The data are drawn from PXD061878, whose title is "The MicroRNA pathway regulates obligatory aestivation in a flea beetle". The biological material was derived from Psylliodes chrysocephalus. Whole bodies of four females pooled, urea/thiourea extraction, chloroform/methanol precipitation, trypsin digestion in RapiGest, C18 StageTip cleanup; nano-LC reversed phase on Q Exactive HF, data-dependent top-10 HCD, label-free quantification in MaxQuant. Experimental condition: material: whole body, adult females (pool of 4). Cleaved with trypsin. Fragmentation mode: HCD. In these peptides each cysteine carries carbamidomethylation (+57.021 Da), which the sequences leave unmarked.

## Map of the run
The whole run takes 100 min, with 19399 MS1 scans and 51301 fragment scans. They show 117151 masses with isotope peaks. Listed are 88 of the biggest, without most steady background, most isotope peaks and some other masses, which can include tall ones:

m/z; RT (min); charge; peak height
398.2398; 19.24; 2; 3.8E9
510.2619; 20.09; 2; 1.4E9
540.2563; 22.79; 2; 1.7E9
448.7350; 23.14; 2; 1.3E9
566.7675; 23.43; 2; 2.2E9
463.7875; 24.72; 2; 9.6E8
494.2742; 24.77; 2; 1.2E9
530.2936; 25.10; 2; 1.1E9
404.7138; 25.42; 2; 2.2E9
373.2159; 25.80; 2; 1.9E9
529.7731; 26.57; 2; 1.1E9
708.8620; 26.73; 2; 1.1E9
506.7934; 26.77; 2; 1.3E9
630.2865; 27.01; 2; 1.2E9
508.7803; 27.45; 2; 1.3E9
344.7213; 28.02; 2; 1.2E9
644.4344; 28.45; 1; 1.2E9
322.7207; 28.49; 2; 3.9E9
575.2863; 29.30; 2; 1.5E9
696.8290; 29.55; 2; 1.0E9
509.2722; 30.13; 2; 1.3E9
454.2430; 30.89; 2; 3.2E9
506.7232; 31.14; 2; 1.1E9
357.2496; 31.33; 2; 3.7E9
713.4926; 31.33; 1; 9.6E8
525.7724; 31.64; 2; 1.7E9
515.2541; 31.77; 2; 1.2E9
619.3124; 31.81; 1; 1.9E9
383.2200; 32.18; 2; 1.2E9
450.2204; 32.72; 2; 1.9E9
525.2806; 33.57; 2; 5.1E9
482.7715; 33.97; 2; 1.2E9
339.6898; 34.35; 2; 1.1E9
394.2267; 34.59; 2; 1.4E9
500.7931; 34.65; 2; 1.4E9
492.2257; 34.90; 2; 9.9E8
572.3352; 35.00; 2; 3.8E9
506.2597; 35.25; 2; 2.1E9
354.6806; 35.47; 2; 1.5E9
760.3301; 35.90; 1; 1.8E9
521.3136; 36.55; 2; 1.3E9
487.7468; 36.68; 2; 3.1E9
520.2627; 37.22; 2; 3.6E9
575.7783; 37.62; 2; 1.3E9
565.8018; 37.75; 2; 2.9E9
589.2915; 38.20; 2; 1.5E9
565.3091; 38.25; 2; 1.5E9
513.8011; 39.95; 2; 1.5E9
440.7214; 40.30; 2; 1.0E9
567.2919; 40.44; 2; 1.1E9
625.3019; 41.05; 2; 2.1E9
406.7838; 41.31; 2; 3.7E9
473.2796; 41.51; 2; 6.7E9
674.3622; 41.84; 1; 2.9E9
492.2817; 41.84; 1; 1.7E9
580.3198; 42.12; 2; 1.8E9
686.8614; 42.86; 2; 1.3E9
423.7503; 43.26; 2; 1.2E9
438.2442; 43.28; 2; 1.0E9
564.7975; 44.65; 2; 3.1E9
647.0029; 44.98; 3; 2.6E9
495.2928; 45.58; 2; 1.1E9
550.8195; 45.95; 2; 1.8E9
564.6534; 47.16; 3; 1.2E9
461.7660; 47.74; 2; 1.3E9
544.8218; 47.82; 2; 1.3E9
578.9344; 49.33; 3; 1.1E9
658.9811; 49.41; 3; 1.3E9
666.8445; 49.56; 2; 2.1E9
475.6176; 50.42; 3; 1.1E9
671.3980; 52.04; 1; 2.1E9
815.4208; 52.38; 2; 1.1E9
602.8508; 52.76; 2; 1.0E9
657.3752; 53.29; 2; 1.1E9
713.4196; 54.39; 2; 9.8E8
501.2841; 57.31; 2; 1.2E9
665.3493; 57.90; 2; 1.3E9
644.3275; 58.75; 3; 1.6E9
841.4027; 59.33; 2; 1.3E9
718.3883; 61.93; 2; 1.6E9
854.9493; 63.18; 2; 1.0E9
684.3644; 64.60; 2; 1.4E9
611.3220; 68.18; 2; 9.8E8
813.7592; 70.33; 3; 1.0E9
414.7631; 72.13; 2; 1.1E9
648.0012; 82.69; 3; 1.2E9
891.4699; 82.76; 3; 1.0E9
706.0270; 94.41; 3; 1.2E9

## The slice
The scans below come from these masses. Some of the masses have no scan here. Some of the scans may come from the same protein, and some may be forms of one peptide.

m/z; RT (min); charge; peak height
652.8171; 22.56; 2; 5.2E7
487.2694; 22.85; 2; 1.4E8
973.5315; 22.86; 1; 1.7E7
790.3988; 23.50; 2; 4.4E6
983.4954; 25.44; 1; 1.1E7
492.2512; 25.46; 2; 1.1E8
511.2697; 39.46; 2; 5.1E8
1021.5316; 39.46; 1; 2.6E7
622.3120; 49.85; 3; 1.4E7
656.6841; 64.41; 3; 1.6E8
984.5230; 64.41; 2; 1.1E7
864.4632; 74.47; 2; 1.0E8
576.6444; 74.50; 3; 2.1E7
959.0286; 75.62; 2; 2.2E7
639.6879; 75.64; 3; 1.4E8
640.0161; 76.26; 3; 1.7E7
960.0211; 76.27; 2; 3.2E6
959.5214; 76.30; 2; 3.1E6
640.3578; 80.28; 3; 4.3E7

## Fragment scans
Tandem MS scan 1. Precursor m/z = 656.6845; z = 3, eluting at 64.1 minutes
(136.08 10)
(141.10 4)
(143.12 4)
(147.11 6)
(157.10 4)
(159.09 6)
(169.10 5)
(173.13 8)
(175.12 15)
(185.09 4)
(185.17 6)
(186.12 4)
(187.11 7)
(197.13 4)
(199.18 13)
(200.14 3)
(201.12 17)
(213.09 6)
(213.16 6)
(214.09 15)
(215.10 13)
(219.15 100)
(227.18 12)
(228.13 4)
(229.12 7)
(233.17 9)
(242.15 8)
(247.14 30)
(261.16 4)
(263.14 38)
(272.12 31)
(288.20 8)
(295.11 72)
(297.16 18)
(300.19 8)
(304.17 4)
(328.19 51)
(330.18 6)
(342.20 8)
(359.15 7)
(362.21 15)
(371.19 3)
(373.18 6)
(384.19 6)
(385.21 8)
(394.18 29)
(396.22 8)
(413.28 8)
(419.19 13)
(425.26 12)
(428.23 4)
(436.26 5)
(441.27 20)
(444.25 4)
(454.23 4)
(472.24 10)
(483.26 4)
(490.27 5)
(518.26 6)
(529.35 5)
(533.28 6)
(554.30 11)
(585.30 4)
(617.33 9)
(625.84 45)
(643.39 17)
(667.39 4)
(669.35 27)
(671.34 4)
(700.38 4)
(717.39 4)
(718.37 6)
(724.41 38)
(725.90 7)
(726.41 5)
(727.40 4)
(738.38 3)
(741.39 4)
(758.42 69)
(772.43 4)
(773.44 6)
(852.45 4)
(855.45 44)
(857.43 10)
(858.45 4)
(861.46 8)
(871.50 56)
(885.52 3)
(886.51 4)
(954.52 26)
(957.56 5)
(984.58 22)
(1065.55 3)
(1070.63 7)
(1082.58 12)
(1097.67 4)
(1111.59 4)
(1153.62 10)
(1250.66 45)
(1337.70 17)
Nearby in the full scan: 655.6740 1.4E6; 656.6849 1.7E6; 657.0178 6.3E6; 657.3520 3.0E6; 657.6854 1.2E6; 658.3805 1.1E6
Leading candidate: FVGDVLSPAQVMGIEHLR [99%]
Fragment annotation: 219.15 a2, 328.19 int. DVL, 625.84 y11²⁺, 1250.66 y11, 855.45 y7, 724.41 y6, 272.12 int. VGD, 247.14 b2, 669.35 y12²⁺, 954.52 y8, 297.16 int. PAQ, 1337.70 y12, 175.12 y1, 419.19 b4, 1082.58 y9, 425.26 y3, 554.30 y4, 1153.62 y10, 617.33 y11-NH3²⁺, 861.46 y16²⁺, 288.20 y2, 385.21 int. GDVL, 300.19 int. VLS, 725.90 y13²⁺, 533.28 y9-NH3²⁺, 384.19 int. SPAQ, 718.37 b7, 518.26 b5, 490.27 a5, 667.39 y5, 428.23 y7²⁺, 304.17 b3, 717.39 y13-NH3²⁺, 852.45 y16-H2O²⁺, 1065.55 y9-NH3, 371.19 int. VGDV

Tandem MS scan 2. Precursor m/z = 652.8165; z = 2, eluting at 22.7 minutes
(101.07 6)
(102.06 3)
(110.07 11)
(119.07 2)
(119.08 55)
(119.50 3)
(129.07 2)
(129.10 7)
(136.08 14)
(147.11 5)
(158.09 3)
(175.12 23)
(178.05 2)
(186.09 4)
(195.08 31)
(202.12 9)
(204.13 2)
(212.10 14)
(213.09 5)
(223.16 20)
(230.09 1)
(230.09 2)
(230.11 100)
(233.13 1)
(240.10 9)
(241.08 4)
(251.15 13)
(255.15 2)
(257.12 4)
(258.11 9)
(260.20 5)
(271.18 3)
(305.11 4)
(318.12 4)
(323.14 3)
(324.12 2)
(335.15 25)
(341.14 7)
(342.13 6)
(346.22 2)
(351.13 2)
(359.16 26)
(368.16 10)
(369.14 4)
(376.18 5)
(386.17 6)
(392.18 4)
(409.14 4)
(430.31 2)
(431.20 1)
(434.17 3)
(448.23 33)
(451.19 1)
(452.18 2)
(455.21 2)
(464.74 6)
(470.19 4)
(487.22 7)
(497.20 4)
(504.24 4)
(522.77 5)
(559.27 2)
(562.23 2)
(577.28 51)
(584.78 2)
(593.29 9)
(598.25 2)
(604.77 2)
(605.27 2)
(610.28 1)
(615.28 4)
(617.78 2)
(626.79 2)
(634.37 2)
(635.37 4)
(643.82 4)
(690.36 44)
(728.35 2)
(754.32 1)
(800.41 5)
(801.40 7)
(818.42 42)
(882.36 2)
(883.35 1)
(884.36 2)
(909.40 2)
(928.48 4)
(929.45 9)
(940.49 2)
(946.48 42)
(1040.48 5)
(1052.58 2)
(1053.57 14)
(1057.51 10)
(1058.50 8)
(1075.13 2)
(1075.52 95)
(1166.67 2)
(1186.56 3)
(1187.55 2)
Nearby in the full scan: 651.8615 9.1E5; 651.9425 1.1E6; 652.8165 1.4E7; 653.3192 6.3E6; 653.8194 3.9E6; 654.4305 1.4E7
Leading candidate: TQEQQLELCR [99%]
Fragment annotation: 230.11 b2, 1075.52 y8, 577.28 y4, 690.36 y5, 946.48 y7, 818.42 y6, 448.23 y3, 359.16 b3, 335.15 y2, 175.12 y1, 212.10 b2-H2O, 368.16 int. QEQ-H2O, 1057.51 y8-H2O, 202.12 a2, 929.45 y7-NH3, 593.29 y9-H2O²⁺, 240.10 int. QE-H2O, 258.11 int. QE, 1058.50 y8-NH3, 487.22 b4, 341.14 b3-H2O, 101.07 immonium Q, 386.17 int. QEQ, 464.74 y7-H2O²⁺, 342.13 b3-NH3, 213.09 b2-NH3, 800.41 y6-H2O, 615.28 b5, 470.19 b4-NH3, 257.12 int. QQ, 318.12 y2-NH3, 1186.56 y9-NH3, 102.06 immonium E, 158.09 y1-NH3, 598.25 b5-NH3, 559.27 y4-H2O, 728.35 b6, 431.20 y3-NH3

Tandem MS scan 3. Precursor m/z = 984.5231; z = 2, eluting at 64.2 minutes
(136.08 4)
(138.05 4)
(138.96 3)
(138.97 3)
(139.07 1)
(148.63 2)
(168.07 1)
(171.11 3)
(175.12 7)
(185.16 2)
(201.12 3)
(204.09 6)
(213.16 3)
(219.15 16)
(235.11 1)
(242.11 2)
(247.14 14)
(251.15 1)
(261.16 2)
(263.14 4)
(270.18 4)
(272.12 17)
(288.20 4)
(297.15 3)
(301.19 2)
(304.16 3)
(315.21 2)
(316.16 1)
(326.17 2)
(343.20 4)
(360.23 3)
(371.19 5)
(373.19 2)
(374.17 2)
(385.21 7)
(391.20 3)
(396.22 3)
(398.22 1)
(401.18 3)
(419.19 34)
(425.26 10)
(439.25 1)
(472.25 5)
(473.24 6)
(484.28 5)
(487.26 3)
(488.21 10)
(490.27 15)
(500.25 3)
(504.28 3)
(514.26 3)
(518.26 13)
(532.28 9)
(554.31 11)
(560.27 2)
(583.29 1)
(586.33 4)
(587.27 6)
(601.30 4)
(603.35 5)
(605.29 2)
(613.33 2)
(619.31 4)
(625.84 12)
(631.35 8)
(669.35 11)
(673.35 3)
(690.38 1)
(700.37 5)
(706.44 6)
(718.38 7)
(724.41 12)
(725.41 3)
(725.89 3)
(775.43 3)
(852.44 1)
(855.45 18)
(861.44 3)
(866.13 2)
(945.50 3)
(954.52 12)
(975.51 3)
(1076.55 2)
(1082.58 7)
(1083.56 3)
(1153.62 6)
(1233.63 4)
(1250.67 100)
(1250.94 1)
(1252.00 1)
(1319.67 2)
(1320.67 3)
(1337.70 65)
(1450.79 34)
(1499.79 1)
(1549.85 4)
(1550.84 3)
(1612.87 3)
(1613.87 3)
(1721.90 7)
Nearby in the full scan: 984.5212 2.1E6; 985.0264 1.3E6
Same neutral mass as scan 1, in a different charge state and at about the same time. Shared peaks include that scan's y8, y9, y10, y11, y11²⁺, y12, y12²⁺ and y13²⁺.
Leading candidate: FVGDVLSPAQVMGIEHLR [99%]
Fragment annotation: 1250.67 y11, 1337.70 y12, 1450.79 y13, 419.19 b4, 855.45 y7, 272.12 int. VGD, 219.15 a2, 490.27 a5, 247.14 b2, 518.26 b5, 625.84 y11²⁺, 954.52 y8, 724.41 y6, 669.35 y12²⁺, 554.31 y4, 425.26 y3, 631.35 b6, 385.21 int. GDVL, 175.12 y1, 1721.90 y16, 718.38 b7, 1082.58 y9, 1153.62 y10, 603.35 a6, 700.37 b7-H2O, 371.19 int. VGDV, 1549.85 y14, 288.20 y2, 1233.63 y11-NH3, 775.43 y14²⁺, 725.89 y13²⁺, 297.15 int. PAQ, 213.16 int. VL, 500.25 b5-H2O, 401.18 b4-H2O, 171.11 int. GI, 304.16 b3, 201.12 int. LS, 1320.67 y12-NH3, 975.51 prec-H2O²⁺, 391.20 a4, 396.22 int. PAQV, 613.33 b6-H2O, 185.16 int. VL-CO, 251.15 int. HL, 852.44 y16-H2O²⁺, 690.38 a7

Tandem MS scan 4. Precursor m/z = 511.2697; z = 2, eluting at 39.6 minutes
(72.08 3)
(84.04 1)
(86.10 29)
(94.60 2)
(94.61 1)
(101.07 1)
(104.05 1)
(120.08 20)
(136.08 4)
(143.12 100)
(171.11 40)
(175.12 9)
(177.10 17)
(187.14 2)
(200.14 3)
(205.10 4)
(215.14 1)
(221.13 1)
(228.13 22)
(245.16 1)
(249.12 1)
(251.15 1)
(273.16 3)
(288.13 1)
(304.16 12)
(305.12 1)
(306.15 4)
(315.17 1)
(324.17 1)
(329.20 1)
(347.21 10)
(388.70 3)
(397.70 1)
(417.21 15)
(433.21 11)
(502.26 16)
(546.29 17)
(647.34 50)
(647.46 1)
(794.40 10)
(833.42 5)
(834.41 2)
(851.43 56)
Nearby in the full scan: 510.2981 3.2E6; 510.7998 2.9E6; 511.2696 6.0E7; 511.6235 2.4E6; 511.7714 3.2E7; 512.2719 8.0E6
Leading candidate: GLGFTLEER [99%]
Fragment annotation: 143.12 a2, 851.43 y7, 647.34 y5, 171.11 b2, 86.10 immonium L/I, 228.13 b3, 120.08 immonium F, 546.29 y4, 177.10 int. GF-CO, 502.26 prec-H2O²⁺, 417.21 y7-H2O²⁺, 304.16 y2, 433.21 y3, 794.40 y6, 175.12 y1, 833.42 y7-H2O, 205.10 int. GF, 306.15 int. GFT, 388.70 y6-H2O²⁺, 200.14 a3, 187.14 int. TL-CO, 288.13 int. GFT-H2O, 315.17 y5-H2O²⁺, 249.12 int. FT, 84.04 immonium E-H2O, 324.17 y5²⁺, 397.70 y6²⁺, 221.13 int. FT-CO, 215.14 int. TL

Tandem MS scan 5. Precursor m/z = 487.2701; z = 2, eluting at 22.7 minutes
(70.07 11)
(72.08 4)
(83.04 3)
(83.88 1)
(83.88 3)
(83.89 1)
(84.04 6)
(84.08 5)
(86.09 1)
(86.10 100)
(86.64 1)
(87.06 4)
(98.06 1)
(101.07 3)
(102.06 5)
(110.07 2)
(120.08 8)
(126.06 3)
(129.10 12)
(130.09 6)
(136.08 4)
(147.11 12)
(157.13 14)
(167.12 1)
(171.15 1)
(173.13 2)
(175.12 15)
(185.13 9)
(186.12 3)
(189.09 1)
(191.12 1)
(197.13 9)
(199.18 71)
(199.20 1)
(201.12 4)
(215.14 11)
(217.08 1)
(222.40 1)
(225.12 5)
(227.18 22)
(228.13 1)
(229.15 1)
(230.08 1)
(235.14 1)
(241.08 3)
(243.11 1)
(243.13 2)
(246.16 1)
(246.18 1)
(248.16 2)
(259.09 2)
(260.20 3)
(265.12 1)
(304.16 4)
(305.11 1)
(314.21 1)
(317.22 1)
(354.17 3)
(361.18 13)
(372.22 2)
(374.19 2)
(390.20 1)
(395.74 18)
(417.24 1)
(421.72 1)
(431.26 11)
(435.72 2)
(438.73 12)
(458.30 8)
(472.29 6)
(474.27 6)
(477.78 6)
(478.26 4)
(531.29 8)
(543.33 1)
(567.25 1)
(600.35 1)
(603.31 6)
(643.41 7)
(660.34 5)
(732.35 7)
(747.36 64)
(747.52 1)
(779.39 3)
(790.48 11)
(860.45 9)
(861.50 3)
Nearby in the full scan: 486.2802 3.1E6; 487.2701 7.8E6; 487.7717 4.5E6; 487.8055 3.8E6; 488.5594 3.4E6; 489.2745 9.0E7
Leading candidate: LLSENIER [99%]
Fragment annotation: 86.10 immonium L/I, 199.18 a2, 747.36 y6, 227.18 b2, 175.12 y1, 215.14 int. IE-CO, 860.45 y7, 531.29 y4, 84.04 immonium E-H2O, 660.34 y5, 102.06 immonium E, 225.12 int. IE-H2O, 478.26 prec-H2O²⁺, 87.06 immonium N, 304.16 y2, 201.12 int. LS, 243.13 int. IE, 374.19 y6²⁺, 173.13 int. LS-CO, 217.08 int. SE, 189.09 int. SE-CO, 417.24 y3, 228.13 int. NI, 421.72 y7-H2O²⁺, 314.21 b3

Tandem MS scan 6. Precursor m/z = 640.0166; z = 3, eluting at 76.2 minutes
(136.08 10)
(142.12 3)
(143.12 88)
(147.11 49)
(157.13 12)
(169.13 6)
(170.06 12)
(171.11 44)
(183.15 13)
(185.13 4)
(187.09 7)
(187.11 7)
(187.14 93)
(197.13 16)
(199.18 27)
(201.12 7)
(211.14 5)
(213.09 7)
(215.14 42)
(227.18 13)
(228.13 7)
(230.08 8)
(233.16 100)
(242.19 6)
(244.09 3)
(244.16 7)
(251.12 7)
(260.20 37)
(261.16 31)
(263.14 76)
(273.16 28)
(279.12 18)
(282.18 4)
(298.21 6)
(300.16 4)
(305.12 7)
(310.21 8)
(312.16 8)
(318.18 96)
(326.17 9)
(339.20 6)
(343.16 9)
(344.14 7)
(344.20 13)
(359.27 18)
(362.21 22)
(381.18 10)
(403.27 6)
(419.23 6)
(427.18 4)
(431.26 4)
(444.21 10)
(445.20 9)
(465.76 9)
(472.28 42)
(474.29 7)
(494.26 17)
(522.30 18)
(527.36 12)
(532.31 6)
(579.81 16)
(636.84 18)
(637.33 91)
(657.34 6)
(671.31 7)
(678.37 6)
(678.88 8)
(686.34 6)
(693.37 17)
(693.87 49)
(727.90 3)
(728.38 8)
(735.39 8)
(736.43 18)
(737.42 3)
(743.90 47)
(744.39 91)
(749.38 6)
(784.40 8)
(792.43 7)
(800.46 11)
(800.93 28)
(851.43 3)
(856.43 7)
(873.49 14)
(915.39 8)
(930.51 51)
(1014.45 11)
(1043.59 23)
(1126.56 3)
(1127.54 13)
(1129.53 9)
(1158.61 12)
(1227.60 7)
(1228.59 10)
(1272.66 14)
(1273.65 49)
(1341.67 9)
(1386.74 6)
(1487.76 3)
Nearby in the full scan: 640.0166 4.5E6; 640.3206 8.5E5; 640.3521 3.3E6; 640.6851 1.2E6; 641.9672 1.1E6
Leading candidate: GLFITIN[+0.9840]DIGHVYDVIK [98%]
Fragment annotation: 233.16 int. LF-CO, 318.18 b3, 187.14 int. IT-CO, 637.33 y11²⁺, 744.39 y13²⁺, 143.12 a2, 263.14 int. VY, 930.51 y8, 147.11 y1, 1273.65 y11, 693.87 y12²⁺, 171.11 b2, 215.14 int. IT, 260.20 y2, 261.16 int. LF, 800.93 y14²⁺, 1043.59 y9, 362.21 int. FIT, 522.30 y9²⁺, 736.43 y6, 359.27 y3, 197.13 int. IT-H2O, 579.81 y10²⁺, 873.49 y7, 344.20 int. FIT-H2O, 1158.61 y10, 136.08 immonium Y, 465.76 y8²⁺, 735.39 y13-H2O²⁺, 344.14 int. IN[+0.9840]D, 474.29 y4, 792.43 y14-NH3²⁺, 403.27 a4, 532.31 b5, 1386.74 y12, 242.19 y2-H2O, 431.26 b4, 1487.76 y13

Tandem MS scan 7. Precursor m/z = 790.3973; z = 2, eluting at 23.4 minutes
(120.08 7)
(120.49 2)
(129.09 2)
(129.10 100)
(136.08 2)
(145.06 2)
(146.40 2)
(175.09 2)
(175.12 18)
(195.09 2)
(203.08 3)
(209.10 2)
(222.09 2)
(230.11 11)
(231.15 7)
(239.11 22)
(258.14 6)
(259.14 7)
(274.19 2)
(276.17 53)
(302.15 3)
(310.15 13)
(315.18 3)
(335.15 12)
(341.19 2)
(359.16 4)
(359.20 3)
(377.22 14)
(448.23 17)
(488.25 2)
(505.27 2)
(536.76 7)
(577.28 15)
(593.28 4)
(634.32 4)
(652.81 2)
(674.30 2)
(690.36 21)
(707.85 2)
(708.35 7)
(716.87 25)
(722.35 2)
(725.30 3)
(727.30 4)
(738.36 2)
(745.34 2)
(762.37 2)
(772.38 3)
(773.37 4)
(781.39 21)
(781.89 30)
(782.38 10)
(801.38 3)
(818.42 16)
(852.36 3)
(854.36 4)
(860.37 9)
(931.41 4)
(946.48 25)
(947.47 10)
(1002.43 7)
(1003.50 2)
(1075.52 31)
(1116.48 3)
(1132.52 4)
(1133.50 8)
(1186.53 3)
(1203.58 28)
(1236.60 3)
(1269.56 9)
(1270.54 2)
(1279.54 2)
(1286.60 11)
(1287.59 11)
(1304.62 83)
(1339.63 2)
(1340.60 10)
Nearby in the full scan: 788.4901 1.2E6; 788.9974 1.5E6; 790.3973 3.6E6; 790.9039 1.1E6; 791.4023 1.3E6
Compared with scan 2, this peptide measures about 275.16 Da heavier. The peaks in common include that scan's y1, y2, y3, y4, y5, y6, y7 and y8. Shifted by that mass: scan 2's b2 to 505.27 (b4 here), b3 to 634.32 (b5 here), b4 to 762.37 (b6 here), b6 to 1003.50 (b8 here).
Leading candidate: FKTQEQQLELCR [99%]
Fragment annotation: 1304.62 y10, 276.17 b2, 1075.52 y8, 781.89 prec-NH3²⁺, 1203.58 y9, 946.48 y7, 716.87 y11²⁺, 690.36 y5, 781.39 prec-H2O²⁺, 175.12 y1, 448.23 y3, 818.42 y6, 577.28 y4, 377.22 b3, 335.15 y2, 1287.59 y10-NH3, 230.11 int. TQ, 1286.60 y10-H2O, 259.14 b2-NH3, 120.08 immonium F, 708.35 y11-NH3²⁺, 359.16 int. TQE, 593.28 y9-H2O²⁺, 634.32 b5, 359.20 b3-H2O, 801.38 y6-NH3, 745.34 b6-NH3, 652.81 y10²⁺, 762.37 b6, 1003.50 b8, 707.85 y11-H2O²⁺, 488.25 b4-NH3, 505.27 b4

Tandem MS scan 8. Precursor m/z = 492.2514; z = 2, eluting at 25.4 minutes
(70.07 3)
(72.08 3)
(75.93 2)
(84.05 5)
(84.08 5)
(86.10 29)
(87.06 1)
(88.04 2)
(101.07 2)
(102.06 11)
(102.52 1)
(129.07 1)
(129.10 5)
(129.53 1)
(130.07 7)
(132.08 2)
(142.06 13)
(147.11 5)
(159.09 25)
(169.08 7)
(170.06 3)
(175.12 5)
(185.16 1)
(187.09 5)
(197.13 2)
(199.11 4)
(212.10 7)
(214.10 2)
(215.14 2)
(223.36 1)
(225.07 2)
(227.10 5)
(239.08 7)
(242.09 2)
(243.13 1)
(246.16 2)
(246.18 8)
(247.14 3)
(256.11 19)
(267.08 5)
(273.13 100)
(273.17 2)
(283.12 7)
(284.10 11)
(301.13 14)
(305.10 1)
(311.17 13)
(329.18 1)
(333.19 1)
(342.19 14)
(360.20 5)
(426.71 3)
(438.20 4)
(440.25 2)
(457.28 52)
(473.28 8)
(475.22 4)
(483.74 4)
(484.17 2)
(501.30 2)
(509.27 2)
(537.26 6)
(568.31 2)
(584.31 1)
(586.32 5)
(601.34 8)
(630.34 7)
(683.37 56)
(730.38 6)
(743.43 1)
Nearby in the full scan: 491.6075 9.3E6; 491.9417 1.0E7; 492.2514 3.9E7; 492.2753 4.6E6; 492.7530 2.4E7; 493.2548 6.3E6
Leading candidate: NWPEPNVK [85%]
Fragment annotation: 273.13 a2, 683.37 y6, 457.28 y4, 159.09 immonium W, 301.13 b2, 342.19 y6²⁺, 311.17 int. PNV, 102.06 immonium E, 284.10 b2-NH3, 246.18 y2, 283.12 b2-H2O, 212.10 int. PN, 537.26 int. PEPNV, 84.05 immonium E-H2O, 147.11 y1, 84.08 immonium K-NH3, 129.10 y1-H2O, 586.32 y5, 227.10 int. PE, 483.74 prec-NH3²⁺, 199.11 int. PE-CO, 438.20 int. PEPN, 426.71 y7-NH3²⁺, 72.08 immonium V, 70.07 immonium P, 440.25 y4-NH3, 568.31 y5-H2O, 87.06 a1
Probable second peptide in the scan: KATSIEIEQLNAR/3 at m/z 491.61, with 175.12 y1, 246.16 y2, 360.20 y3, 473.28 y4, 501.30 b5, 601.34 y5, 630.34 b6, 730.38 y6, 743.43 b7

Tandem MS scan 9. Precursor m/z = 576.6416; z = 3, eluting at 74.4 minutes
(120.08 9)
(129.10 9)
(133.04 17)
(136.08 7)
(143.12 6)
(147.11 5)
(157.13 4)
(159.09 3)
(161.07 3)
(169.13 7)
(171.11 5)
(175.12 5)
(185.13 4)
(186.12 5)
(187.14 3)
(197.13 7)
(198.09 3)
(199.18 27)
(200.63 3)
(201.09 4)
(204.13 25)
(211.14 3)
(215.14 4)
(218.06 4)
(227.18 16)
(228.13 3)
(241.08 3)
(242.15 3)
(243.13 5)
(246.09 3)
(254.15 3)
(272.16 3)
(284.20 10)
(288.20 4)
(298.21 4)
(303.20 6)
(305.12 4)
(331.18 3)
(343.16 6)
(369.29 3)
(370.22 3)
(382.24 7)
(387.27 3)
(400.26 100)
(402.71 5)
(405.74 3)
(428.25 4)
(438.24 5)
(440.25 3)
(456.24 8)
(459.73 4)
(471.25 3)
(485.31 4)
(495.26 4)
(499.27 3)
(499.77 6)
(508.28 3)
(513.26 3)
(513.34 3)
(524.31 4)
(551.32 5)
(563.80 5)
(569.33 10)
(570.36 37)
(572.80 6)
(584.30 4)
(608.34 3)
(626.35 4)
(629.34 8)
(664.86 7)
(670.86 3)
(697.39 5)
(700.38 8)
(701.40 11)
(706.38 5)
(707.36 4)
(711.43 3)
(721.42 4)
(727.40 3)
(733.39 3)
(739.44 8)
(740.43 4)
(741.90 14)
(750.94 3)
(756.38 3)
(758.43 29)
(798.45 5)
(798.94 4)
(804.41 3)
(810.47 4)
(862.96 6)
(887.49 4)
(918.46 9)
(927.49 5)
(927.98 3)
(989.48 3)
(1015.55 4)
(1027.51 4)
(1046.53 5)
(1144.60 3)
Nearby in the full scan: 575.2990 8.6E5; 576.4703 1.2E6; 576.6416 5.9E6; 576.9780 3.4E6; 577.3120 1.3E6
Leading candidate: ILGLGDLGACGMGIPVGK [90%]
Fragment annotation: 400.26 y4, 570.36 y6, 758.43 y8, 199.18 a2, 204.13 y2, 133.04 immonium C(cam), 227.18 b2, 701.40 y7, 569.33 b6, 284.20 b3, 918.46 y9, 129.10 y1-H2O, 739.44 b8, 169.13 int. PV-CO, 197.13 int. PV, 382.24 y4-H2O, 343.16 int. GLGD, 303.20 y3, 143.12 int. LG-CO, 171.11 int. LG, 147.11 y1, 186.12 y2-H2O, 551.32 b6-H2O, 459.73 y9²⁺, 1027.51 b11, 810.47 b9, 218.06 int. CG, 721.42 b8-H2O, 254.15 int. PVG, 242.15 int. LGA, 513.34 y5, 989.48 y10, 200.63 y4²⁺, 228.13 int. GLG, 211.14 int. IP, 246.09 int. GMG

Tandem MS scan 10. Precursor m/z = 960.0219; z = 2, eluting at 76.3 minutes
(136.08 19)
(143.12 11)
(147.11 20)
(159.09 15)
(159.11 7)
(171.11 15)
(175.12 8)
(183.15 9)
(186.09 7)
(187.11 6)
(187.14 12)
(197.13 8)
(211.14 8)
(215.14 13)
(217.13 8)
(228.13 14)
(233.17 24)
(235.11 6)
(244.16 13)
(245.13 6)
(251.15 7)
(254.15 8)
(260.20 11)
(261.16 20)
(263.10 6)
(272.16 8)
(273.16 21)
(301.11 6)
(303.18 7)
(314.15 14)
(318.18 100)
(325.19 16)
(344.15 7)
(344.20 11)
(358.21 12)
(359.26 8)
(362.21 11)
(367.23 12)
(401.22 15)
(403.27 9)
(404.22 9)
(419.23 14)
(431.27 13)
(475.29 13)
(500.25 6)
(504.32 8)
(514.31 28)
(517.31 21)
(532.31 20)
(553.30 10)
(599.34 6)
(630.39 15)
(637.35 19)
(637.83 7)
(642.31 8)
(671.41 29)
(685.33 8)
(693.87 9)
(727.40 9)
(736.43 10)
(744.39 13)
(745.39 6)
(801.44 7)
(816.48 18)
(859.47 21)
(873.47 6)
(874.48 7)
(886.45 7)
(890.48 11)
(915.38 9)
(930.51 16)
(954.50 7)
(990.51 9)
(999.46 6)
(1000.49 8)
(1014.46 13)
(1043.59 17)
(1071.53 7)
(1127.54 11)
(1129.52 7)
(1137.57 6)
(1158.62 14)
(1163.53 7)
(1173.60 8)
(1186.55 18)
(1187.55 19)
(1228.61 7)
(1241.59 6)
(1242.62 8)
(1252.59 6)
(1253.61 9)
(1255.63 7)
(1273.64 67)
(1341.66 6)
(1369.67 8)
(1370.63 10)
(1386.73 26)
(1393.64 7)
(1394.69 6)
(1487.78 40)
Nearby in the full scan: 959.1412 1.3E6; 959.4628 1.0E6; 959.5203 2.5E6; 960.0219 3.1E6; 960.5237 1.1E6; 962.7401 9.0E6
Leading candidate: GLFITIN[+0.9840]DIGHVYDVIK via the M+1 peak [90%]
Fragment annotation: 318.18 b3, 1273.64 y11, 1487.78 y13, 514.31 b5-H2O, 1386.73 y12, 147.11 y1, 532.31 b5, 136.08 immonium Y, 637.35 y5, 1043.59 y9, 930.51 y8, 171.11 b2, 1158.62 y10, 431.27 b4, 475.29 int. LFIT, 744.39 y13²⁺, 362.21 int. FIT, 260.20 y2, 344.20 int. FIT-H2O, 143.12 a2, 736.43 y6, 403.27 a4, 693.87 y12²⁺, 504.32 a5, 359.26 y3, 1255.63 y11-H2O

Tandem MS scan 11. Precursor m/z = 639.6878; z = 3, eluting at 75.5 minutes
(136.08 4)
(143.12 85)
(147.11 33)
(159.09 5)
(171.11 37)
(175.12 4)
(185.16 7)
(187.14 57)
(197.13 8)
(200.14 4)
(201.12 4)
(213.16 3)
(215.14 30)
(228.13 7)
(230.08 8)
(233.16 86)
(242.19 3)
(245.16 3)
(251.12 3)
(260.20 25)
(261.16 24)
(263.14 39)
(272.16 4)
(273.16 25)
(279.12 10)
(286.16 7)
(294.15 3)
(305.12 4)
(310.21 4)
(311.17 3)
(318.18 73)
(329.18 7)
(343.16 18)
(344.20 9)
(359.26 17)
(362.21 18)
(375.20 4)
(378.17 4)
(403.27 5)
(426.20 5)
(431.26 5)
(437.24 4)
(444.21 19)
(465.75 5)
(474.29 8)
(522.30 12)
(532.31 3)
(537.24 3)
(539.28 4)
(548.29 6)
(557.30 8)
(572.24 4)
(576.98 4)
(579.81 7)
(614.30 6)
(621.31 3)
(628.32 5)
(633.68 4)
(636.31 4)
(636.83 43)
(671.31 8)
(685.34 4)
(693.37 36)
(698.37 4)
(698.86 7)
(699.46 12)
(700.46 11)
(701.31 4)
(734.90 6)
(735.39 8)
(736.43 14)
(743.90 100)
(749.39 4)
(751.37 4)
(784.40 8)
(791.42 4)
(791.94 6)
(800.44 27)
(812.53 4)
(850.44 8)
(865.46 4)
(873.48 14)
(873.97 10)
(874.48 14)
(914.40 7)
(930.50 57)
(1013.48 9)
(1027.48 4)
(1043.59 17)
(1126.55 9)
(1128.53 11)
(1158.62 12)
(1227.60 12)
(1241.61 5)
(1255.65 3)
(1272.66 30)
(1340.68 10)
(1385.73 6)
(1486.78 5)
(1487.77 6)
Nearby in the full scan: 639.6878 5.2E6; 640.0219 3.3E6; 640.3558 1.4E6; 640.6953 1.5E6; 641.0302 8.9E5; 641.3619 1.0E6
Against scan 6, this peptide measures about 0.99 Da lighter. Shared peaks include that scan's y6, y7, y8, y8²⁺, y9, y9²⁺, y10 and y10²⁺. Shifted by that mass, divided by the ion's charge: scan 6's y11 to 1272.66, y11²⁺ to 636.83, y12 to 1385.73, y12²⁺ to 693.37, y13 to 1486.78.
Leading candidate: GLFITINDIGHVYDVIK [99%]
Fragment annotation: 743.90 y13²⁺, 233.16 int. LF-CO, 143.12 a2, 318.18 b3, 187.14 int. IT-CO, 930.50 y8, 636.83 y11²⁺, 263.14 int. VY, 171.11 b2, 693.37 y12²⁺, 147.11 y1, 1272.66 y11, 215.14 int. IT, 800.44 y14²⁺, 260.20 y2, 261.16 int. LF, 444.21 int. TIND, 362.21 int. FIT, 343.16 int. IND, 1043.59 y9, 359.26 y3, 874.48 y15²⁺ M+1, 873.48 y7, 736.43 y6, 1158.62 y10, 522.30 y9²⁺, 873.97 y15²⁺, 344.20 int. FIT-H2O, 230.08 int. ND, 735.39 y13-NH3²⁺, 197.13 int. IT-H2O, 474.29 y4, 228.13 int. IN, 579.81 y10²⁺, 329.18 int. TIN, 185.16 int. VI-CO, 1385.73 y12, 734.90 y13-H2O²⁺, 403.27 a4, 1486.78 y13, 465.75 y8²⁺, 431.26 b4, 628.32 y11-NH3²⁺, 136.08 immonium Y, 437.24 y7²⁺, 378.17 int. VYD, 865.46 y15-NH3²⁺, 633.68 prec-H2O³⁺, 200.14 int. IN-CO, 242.19 y2-H2O, 294.15 int. GHV, 532.31 b5, 213.16 int. VI, 311.17 int. TIN-H2O

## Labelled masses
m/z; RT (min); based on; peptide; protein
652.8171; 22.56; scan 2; TQEQQLELCR; Malic enzyme (A0A9P0CCI7)
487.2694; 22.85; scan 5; LLSENIER; Malic enzyme (A0A9P0CCI7)
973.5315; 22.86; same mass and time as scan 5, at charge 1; LLSENIER; Malic enzyme (A0A9P0CCI7)
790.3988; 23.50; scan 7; FKTQEQQLELCR; Malic enzyme (A0A9P0CCI7)
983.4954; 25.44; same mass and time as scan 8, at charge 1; NWPEPNVK; Malic enzyme (A0A9P0CCI7)
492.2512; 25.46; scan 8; NWPEPNVK; Malic enzyme (A0A9P0CCI7)
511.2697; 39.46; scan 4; GLGFTLEER; Malic enzyme (A0A9P0CCI7)
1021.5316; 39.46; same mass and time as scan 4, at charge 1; GLGFTLEER; Malic enzyme (A0A9P0CCI7)
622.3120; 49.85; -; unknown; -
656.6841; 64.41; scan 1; FVGDVLSPAQVMGIEHLR; Malic enzyme (A0A9P0CCI7)
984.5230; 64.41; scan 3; FVGDVLSPAQVMGIEHLR; Malic enzyme (A0A9P0CCI7)
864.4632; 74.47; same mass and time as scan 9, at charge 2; ILGLGDLGACGMGIPVGK; Malic enzyme (A0A9P0CCI7)
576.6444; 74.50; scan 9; ILGLGDLGACGMGIPVGK; Malic enzyme (A0A9P0CCI7)
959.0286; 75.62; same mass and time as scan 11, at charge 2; GLFITINDIGHVYDVIK; Malic enzyme (A0A9P0CCI7)
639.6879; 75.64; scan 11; GLFITINDIGHVYDVIK; Malic enzyme (A0A9P0CCI7)
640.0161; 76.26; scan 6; GLFITIN[+0.9840]DIGHVYDVIK; Malic enzyme (A0A9P0CCI7)
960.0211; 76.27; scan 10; GLFITIN[+0.9840]DIGHVYDVIK via the M+1 peak; Malic enzyme (A0A9P0CCI7)
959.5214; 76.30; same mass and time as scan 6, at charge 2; GLFITIN[+0.9840]DIGHVYDVIK; Malic enzyme (A0A9P0CCI7)
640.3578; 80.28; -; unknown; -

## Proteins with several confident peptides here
- Scans 1, 2, 3, 4, 5, 6, 7, 8, 9, 10 and 11: 8 peptides of Malic enzyme (PSYICH_LOCUS2611, A0A9P0CCI7). These scans cover residues 38-55, 62-70, 83-94, 124-131, 157-181 and 191-208 of its 613 residues.